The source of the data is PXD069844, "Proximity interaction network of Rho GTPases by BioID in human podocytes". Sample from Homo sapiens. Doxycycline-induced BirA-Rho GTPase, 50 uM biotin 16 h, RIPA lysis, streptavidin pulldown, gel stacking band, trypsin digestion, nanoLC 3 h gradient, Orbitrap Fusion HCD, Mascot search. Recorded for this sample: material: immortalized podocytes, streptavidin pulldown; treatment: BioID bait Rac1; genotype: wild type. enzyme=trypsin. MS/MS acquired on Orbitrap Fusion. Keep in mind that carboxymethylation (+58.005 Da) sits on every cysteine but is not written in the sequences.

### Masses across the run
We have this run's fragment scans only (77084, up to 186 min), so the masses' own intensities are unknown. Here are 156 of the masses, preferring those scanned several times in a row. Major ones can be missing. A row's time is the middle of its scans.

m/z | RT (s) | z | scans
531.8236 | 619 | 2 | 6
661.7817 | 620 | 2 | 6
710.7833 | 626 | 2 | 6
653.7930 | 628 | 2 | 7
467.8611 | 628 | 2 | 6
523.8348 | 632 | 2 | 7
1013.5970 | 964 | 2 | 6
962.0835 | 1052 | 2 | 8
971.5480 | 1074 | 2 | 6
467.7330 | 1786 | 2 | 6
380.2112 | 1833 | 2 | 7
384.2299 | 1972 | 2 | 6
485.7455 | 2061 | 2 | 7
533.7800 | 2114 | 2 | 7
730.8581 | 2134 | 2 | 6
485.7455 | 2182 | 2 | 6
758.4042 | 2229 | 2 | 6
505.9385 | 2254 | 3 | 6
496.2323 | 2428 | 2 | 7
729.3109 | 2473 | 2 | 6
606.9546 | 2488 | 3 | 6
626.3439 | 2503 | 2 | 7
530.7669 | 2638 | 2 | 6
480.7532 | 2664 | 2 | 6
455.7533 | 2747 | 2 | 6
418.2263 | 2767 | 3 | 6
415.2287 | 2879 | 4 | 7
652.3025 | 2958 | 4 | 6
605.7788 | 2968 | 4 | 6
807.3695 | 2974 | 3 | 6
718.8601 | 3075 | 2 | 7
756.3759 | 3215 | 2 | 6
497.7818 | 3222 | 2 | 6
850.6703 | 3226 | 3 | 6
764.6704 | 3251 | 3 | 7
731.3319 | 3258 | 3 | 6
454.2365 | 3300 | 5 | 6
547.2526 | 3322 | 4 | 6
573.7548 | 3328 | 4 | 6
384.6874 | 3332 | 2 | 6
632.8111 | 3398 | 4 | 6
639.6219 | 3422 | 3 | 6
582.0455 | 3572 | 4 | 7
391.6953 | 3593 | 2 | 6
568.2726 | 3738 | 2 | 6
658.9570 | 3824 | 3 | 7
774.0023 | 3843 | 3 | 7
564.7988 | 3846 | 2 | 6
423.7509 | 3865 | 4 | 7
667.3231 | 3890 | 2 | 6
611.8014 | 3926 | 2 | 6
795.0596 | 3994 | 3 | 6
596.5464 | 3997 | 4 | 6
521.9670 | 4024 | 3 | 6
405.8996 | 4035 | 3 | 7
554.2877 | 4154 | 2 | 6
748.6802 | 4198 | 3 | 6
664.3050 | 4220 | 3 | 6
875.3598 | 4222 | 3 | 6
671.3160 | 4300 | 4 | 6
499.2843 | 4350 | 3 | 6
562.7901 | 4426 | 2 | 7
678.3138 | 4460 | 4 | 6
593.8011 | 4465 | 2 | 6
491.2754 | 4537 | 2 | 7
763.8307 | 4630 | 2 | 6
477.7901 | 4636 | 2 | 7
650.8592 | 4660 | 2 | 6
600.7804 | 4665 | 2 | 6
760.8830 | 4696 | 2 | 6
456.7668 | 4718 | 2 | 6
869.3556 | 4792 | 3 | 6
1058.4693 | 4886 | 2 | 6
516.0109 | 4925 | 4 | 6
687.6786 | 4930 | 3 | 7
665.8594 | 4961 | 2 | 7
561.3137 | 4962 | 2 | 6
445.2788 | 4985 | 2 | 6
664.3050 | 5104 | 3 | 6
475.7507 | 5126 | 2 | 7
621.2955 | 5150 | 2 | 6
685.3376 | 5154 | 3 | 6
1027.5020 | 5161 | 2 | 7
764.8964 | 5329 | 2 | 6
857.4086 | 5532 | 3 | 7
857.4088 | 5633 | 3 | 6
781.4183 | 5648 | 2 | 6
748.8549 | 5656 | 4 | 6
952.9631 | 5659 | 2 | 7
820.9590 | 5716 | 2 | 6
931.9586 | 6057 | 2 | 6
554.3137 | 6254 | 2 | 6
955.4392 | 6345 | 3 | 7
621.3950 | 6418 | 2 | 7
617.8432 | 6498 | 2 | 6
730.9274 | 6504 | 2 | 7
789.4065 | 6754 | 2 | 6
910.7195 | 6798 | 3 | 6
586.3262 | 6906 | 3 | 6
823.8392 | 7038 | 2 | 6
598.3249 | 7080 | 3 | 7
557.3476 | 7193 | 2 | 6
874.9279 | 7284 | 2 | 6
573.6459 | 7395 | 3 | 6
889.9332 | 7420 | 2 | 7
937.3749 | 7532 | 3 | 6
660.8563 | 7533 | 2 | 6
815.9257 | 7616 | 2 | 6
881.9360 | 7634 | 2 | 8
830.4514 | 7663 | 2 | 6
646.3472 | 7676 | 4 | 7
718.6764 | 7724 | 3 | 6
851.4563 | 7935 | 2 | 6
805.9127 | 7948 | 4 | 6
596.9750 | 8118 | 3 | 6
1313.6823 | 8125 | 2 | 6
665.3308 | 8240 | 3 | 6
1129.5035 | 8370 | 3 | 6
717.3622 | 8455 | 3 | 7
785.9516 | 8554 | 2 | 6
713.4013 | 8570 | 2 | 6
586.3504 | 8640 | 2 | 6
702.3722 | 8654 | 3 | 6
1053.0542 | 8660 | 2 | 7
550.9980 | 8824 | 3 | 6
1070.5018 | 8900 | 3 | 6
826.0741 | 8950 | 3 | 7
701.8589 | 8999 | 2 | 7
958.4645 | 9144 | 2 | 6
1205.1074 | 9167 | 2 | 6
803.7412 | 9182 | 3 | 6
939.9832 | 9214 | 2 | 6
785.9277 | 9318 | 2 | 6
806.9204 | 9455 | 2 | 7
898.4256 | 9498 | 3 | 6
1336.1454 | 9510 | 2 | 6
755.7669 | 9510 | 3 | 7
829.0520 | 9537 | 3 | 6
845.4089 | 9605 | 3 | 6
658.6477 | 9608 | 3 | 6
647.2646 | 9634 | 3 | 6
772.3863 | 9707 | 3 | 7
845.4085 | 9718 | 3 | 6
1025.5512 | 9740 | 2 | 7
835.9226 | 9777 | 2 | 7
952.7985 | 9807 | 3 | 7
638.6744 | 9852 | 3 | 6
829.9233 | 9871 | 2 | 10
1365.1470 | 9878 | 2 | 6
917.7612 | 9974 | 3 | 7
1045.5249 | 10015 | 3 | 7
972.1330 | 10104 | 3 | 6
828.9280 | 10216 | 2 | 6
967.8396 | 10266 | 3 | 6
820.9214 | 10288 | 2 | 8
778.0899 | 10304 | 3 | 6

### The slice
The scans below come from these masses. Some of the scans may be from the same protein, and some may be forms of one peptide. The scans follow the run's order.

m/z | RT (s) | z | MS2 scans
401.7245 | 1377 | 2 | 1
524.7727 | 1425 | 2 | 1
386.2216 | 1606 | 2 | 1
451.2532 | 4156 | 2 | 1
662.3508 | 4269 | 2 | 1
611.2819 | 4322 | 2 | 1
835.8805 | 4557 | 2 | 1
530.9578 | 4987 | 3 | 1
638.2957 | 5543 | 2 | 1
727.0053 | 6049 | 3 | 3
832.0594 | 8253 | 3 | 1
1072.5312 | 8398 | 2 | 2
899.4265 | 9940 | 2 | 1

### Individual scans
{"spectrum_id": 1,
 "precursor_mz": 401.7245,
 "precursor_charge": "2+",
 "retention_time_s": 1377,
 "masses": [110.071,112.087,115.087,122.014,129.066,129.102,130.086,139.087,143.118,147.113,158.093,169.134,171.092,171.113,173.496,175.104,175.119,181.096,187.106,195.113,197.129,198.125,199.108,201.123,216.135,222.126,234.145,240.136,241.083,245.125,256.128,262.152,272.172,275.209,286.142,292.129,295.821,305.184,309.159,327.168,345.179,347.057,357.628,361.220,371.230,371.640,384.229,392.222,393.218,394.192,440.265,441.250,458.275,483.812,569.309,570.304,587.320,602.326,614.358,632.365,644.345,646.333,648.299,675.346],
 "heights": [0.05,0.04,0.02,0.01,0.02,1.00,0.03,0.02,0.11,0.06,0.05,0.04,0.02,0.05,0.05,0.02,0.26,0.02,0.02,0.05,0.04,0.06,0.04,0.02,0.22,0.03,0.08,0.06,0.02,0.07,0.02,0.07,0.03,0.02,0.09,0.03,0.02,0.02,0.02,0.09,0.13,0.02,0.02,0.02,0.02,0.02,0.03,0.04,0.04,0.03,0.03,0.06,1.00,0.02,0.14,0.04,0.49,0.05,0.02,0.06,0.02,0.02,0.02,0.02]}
Identified fragments:
| m/z | ion |
|---|---|
| 112.087 | imm(R-NH3) |
| 158.093 | y1-NH3 |
| 175.119 | y1 |
| 198.125 | b2-H2O |
| 199.108 | b2-NH3 |
| 216.135 | b2 |
| 272.172 | y2 |
| 327.168 | b3-H2O |
| 345.179 | b3 |
| 393.218 | prec-NH3(2+) |
| 440.265 | y4-H2O |
| 441.250 | y4-NH3 |
| 458.275 | y4 |
| 569.309 | y5-H2O |
| 587.320 | y5 |
Peptide: KSEVSPR
Est. probability: 80%
Also possible: anything else 20%
Source protein: Abnormal spindle-like microcephaly-associated protein (ASPM, Q8IZT6) (or a close relative), if the peptide is right

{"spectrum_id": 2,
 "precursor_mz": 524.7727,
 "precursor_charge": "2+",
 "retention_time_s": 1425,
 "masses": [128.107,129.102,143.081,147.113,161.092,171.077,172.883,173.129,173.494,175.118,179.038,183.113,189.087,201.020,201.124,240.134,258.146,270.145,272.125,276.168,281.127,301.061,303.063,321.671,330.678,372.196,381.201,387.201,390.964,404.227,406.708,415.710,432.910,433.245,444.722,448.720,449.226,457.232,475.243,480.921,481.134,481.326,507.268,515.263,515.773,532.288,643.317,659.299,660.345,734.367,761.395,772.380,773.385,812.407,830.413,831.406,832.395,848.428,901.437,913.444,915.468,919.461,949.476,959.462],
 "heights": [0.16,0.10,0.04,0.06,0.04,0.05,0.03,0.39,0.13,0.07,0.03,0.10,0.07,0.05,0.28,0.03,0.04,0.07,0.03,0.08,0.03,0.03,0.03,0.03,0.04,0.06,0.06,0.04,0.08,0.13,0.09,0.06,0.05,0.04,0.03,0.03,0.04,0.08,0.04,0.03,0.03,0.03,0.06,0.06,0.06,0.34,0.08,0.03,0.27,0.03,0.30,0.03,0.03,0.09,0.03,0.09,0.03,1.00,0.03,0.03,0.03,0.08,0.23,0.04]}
Identified fragments:
| m/z | ion |
|---|---|
| 161.092 | internal-TS-CO |
| 171.077 | internal-TS-H2O |
| 173.129 | a2 |
| 175.118 | y1 |
| 183.113 | b2-H2O |
| 189.087 | internal-TS |
| 201.124 | b2 |
| 270.145 | b3-H2O |
| 276.168 | y2 |
| 321.671 | y5-H2O(2+) |
| 330.678 | y5(2+) |
| 372.196 | y6-H2O(2+) |
| 381.201 | y6(2+) |
| 387.201 | y3-NH3 |
| 404.227 | y3 |
| 415.710 | y7-H2O(2+) |
| 475.243 | y8(2+) |
| 515.263 | y4-NH3 |
| 515.773 | prec-H2O(2+) |
| 532.288 | y4 |
| 643.317 | y5-NH3 |
| 660.345 | y5 |
| 761.395 | y6 |
| 773.385 | b7 |
| 830.413 | y7-H2O |
| 831.406 | y7-NH3 |
| 848.428 | y7 |
| 949.476 | y8 |
Peptide: VTSTQQQTR
Est. probability: 99%
Source protein: Paxillin (PXN, P49023)

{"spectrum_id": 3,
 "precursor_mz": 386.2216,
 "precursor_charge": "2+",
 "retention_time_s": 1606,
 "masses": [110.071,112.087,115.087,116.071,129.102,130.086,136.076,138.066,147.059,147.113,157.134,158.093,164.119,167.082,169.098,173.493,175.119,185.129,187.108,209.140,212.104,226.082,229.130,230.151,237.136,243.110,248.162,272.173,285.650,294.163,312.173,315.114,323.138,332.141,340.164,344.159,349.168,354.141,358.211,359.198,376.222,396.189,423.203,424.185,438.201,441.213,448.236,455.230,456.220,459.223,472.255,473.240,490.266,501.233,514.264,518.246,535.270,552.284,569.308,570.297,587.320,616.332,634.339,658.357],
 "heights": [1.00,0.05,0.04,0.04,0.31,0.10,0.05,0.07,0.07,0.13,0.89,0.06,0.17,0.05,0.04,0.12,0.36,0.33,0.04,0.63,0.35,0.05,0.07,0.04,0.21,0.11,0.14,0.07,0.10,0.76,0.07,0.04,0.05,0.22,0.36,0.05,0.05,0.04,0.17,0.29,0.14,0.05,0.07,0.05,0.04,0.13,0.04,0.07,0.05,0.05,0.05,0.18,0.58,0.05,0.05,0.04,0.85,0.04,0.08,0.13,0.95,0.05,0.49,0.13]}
Identified fragments:
| m/z | ion |
|---|---|
| 129.102 | y1-H2O |
| 130.086 | y1-NH3 |
| 147.113 | y1 |
| 157.134 | a2 |
| 169.098 | internal-AP |
| 185.129 | b2 |
| 212.104 | internal-PN |
| 230.151 | y2-H2O |
| 243.110 | internal-NQ |
| 248.162 | y2 |
| 285.650 | y5-NH3(2+) |
| 294.163 | y5(2+) |
| 340.164 | internal-PNQ |
| 344.159 | internal-NQT |
| 358.211 | y3-H2O |
| 359.198 | y3-NH3 |
| 376.222 | y3 |
| 441.213 | internal-PNQT |
| 472.255 | y4-H2O |
| 473.240 | y4-NH3 |
| 490.266 | y4 |
| 569.308 | y5-H2O |
| 570.297 | y5-NH3 |
| 587.320 | y5 |
| 658.357 | y6 |
Peptide: LAPNQTK
Est. probability: 99%
Source protein: Protein 4.1 (EPB41, P11171)

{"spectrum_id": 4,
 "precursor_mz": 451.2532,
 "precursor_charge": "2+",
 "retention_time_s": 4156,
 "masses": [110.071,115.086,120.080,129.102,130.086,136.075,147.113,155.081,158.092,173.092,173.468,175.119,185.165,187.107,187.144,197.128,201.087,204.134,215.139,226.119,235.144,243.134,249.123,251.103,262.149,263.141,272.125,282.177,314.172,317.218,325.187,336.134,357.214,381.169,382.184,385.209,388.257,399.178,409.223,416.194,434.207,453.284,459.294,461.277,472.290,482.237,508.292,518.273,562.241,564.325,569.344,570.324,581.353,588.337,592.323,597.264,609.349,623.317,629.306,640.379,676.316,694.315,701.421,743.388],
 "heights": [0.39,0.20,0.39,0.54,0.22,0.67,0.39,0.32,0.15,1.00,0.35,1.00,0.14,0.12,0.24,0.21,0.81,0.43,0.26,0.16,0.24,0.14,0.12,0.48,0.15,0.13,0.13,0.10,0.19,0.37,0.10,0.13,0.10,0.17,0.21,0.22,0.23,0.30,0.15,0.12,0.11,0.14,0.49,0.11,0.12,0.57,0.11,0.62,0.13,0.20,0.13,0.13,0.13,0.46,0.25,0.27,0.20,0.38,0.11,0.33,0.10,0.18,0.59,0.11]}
Identified fragments:
| m/z | ion |
|---|---|
| 129.102 | y1-H2O |
| 130.086 | y1-NH3 |
| 147.113 | y1 |
| 173.092 | a2 |
| 187.107 | y2-NH3 |
| 201.087 | b2 |
| 204.134 | y2 |
| 272.125 | internal-EAA |
| 314.172 | b3 |
| 317.218 | y3 |
| 385.209 | internal-LEAA |
| 388.257 | y4 |
| 459.294 | y5 |
| 570.324 | y6-H2O |
| 588.337 | y6 |
| 701.421 | y7 |
Peptide: AELEAALGK
Est. probability: 99%
Source protein: Vacuolar ATPase assembly protein VMA12 (VMA12, Q8N511) (or a close relative)

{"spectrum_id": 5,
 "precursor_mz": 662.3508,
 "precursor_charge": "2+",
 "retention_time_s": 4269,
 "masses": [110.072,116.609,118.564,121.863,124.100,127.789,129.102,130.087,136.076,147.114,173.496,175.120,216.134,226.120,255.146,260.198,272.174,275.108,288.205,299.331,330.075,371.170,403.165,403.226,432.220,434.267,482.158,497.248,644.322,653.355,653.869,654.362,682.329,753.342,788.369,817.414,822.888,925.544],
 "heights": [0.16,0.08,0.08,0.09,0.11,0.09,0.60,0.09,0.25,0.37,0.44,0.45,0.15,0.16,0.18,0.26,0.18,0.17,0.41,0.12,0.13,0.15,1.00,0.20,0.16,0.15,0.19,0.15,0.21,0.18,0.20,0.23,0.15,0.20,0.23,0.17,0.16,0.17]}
Identified fragments: none
Peptide: none found

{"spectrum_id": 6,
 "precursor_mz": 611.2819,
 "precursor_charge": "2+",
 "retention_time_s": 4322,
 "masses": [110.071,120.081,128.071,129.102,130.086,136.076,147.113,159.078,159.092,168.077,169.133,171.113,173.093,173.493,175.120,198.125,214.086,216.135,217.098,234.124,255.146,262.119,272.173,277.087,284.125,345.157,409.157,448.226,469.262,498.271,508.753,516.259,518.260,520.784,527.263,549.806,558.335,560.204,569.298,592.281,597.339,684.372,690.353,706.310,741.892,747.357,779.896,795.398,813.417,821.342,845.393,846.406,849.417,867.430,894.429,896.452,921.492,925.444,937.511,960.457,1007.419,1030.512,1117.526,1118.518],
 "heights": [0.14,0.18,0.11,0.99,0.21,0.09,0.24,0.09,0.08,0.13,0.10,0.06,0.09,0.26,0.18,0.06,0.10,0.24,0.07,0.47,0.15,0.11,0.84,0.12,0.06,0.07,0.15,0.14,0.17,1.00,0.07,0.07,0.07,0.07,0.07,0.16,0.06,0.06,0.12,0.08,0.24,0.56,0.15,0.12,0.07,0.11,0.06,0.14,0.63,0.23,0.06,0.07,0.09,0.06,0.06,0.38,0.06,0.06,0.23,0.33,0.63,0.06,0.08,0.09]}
Identified fragments:
| m/z | ion |
|---|---|
| 120.081 | imm(F) |
| 175.120 | y1 |
| 234.124 | a2 |
| 255.146 | y2-NH3 |
| 262.119 | b2 |
| 272.173 | y2 |
| 277.087 | internal-M(+15.99)E |
| 345.157 | b3-CH4SO |
| 409.157 | b3 |
| 498.271 | y4 |
| 597.339 | y5 |
| 684.372 | y6 |
| 795.398 | y7-H2O |
| 813.417 | y7 |
| 896.452 | y8-CH4SO |
| 960.457 | y8 |
Peptide: NFM(+15.99)ESVPEPR
Est. probability: 99%
Source protein: Protein 4.1 (EPB41, P11171)

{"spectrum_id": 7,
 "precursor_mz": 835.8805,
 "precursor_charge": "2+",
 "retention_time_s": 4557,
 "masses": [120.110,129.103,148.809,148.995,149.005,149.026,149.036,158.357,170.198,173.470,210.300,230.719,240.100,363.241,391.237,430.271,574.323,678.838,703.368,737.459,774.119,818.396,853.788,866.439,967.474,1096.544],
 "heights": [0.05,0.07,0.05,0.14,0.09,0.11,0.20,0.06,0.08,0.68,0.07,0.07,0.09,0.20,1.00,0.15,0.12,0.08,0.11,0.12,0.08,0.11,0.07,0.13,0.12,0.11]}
Identified fragments:
| m/z | ion |
|---|---|
| 129.103 | y1-H2O |
| 240.100 | b2-H2O |
| 430.271 | y4 |
| 574.323 | y6 |
| 703.368 | y7 |
| 866.439 | y8 |
| 967.474 | y9 |
Peptide: EQGPYETYEGSPVSK
Est. probability: 90%
Source protein: Ribonucleoside-diphosphate reductase large subunit (RRM1, P23921)

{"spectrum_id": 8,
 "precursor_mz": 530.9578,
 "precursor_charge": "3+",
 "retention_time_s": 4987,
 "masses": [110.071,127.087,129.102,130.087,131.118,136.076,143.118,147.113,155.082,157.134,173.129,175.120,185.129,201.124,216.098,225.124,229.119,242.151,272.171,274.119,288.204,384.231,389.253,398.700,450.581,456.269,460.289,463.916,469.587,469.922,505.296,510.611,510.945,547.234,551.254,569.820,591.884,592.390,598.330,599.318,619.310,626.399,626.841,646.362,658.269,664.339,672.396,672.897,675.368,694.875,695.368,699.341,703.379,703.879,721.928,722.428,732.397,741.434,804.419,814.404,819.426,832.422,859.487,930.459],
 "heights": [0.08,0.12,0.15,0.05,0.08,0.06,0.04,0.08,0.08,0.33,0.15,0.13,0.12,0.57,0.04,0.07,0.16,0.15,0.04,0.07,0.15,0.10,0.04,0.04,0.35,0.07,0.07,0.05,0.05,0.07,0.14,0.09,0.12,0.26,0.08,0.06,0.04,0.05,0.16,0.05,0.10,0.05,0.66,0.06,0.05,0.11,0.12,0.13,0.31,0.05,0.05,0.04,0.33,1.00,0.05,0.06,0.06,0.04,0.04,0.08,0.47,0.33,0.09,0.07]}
Identified fragments:
| m/z | ion |
|---|---|
| 157.134 | a2 |
| 175.120 | y1 |
| 185.129 | b2 |
| 242.151 | b3 |
| 272.171 | y2 |
| 384.231 | y6(2+) |
| 450.581 | y12(3+) |
| 469.587 | y13(3+) |
| 469.922 | y13(3+) 13C |
| 505.296 | y8(2+) |
| 569.820 | y9(2+) |
| 598.330 | y10(2+) |
| 626.841 | y11(2+) |
| 675.368 | y12(2+) |
| 694.875 | y13-H2O(2+) |
| 695.368 | b8 |
| 703.879 | y13(2+) |
Peptide: ALGPGGELEPERLPR
Est. probability: 99%
Source protein: Vacuolar ATPase assembly protein VMA12 (VMA12, Q8N511)

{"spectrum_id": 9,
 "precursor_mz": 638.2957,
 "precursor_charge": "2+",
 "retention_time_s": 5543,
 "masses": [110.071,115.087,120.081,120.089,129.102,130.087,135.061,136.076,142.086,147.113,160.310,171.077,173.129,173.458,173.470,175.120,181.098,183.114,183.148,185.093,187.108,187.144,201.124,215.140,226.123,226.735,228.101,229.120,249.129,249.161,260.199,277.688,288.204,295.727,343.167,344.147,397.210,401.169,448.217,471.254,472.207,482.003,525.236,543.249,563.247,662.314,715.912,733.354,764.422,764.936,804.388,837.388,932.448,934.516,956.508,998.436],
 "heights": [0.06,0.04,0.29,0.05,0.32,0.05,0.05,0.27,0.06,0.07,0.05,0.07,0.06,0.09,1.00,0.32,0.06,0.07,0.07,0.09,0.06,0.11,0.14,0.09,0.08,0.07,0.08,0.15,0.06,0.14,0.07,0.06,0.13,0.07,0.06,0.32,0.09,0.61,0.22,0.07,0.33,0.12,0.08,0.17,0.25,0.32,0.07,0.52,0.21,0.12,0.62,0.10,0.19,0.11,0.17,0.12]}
Identified fragments:
| m/z | ion |
|---|---|
| 175.120 | y1 |
| 201.124 | a2 |
| 229.120 | b2 |
| 344.147 | b3 |
| 401.169 | b4 |
| 448.217 | y4 |
| 472.207 | b5 |
| 525.236 | b6-H2O |
| 543.249 | b6 |
| 563.247 | y5 |
| 662.314 | y6 |
| 733.354 | y7 |
| 804.388 | y8 |
| 932.448 | y10 |
Peptide: (+27.99)-SLDGAAAVDSADR
Est. probability: 85%
Also possible: anything else 15%
Source protein: Protein 4.1 (EPB41, P11171)

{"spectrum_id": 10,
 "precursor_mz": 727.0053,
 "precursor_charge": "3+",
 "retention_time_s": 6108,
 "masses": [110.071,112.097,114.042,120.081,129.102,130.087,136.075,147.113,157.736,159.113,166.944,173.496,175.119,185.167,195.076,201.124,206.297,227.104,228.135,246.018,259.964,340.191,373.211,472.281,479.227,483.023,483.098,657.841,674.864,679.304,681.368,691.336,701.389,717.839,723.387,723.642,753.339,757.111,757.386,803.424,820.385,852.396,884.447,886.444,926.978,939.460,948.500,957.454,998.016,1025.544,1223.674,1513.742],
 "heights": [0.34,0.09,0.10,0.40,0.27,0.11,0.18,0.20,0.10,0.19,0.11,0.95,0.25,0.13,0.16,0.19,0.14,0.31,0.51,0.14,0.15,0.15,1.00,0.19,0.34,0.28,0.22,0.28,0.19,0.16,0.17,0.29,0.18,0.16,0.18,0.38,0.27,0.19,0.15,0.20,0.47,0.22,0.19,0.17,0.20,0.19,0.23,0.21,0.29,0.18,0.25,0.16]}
Identified fragments: none
Peptide: no reliable match

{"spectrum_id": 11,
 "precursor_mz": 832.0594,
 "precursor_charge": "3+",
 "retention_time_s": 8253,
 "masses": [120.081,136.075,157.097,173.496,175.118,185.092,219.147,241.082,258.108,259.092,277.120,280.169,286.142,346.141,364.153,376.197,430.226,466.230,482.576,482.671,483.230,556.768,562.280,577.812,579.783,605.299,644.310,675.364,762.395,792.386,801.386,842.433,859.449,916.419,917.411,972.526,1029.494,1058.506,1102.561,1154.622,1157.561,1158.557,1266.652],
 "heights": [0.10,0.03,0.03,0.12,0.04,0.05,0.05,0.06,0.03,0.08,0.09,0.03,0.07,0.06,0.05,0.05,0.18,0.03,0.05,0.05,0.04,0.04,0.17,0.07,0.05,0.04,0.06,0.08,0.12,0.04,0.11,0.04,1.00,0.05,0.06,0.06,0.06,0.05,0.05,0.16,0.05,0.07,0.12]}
Identified fragments: none
Peptide: no peptide assigned

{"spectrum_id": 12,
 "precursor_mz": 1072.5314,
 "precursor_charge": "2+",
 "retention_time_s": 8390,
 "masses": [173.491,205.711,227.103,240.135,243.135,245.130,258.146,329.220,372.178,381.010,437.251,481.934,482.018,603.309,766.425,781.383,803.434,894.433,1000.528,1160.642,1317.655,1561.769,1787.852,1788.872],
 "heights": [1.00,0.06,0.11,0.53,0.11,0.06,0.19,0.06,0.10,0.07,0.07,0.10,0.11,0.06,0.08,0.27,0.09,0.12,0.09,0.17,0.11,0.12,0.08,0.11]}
Identified fragments:
| m/z | ion |
|---|---|
| 227.103 | internal-PE |
| 240.135 | b3-H2O |
| 245.130 | internal-PF |
| 258.146 | b3 |
| 437.251 | y3 |
| 766.425 | y6 |
| 781.383 | y13(2+) |
| 894.433 | y15(2+) |
| 1000.528 | y8 |
| 1317.655 | y11 |
| 1561.769 | y13 |
| 1787.852 | y15 |
| 1788.872 | b17-H2O |
Peptide: GTVVPEPFSTESFTLDVYR
Est. probability: 90%
Source protein: UDP-N-acetylglucosamine transferase subunit ALG13 (ALG13, Q9NP73)

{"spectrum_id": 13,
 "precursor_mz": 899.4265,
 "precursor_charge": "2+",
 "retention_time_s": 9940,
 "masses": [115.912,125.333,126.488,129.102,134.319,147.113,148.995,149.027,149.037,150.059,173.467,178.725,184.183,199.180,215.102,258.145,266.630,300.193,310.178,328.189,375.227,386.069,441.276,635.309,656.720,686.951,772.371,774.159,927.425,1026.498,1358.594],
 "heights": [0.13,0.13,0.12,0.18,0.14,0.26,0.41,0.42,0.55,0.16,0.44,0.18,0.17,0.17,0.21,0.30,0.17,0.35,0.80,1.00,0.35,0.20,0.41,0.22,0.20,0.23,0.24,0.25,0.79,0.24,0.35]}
Identified fragments:
| m/z | ion |
|---|---|
| 129.102 | y1-H2O |
| 147.113 | y1 |
| 215.102 | b2 |
| 258.145 | y2-H2O |
| 300.193 | a3 |
| 310.178 | b3-H2O |
| 328.189 | b3 |
| 375.227 | y3 |
| 441.276 | b4 |
| 635.309 | y5 |
| 772.371 | b7 |
| 927.425 | y7 |
| 1026.498 | y8 |
Peptide: (+27.99)-VSLLDDTVYECVVEK
Est. probability: 90%
Source protein: Protein 4.1 (EPB41, P11171)

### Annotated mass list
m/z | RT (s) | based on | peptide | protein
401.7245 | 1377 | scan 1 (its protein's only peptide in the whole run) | KSEVSPR (uncertain) | ASPM (or a close relative), if the peptide is right (rests on one peptide)
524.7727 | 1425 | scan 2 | VTSTQQQTR | PXN
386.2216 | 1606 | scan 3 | LAPNQTK | EPB41
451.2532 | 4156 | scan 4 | AELEAALGK | VMA12 (or a close relative)
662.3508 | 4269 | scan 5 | unknown | -
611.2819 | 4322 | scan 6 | NFM(+15.99)ESVPEPR | EPB41
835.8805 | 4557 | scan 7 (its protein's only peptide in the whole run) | EQGPYETYEGSPVSK | RRM1 (rests on one peptide)
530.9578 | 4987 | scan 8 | ALGPGGELEPERLPR | VMA12
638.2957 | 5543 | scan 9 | (+27.99)-SLDGAAAVDSADR | EPB41
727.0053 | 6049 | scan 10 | unknown | -
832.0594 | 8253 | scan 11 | unknown | -
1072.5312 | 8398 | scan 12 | GTVVPEPFSTESFTLDVYR | ALG13
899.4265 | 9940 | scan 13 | (+27.99)-VSLLDDTVYECVVEK | EPB41

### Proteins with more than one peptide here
- Scans 3, 6, 9 and 13: 4 peptides of Protein 4.1 (EPB41, P11171). These scans cover residues 214-228, 355-361, 542-554 and 691-700 of its 864 residues.
- Scans 4 and 8: 2 peptides of Vacuolar ATPase assembly protein VMA12 (VMA12, Q8N511). These scans cover residues 14-28 and 32-40 of its 208 residues. 1 of the peptides could also come from a close relative.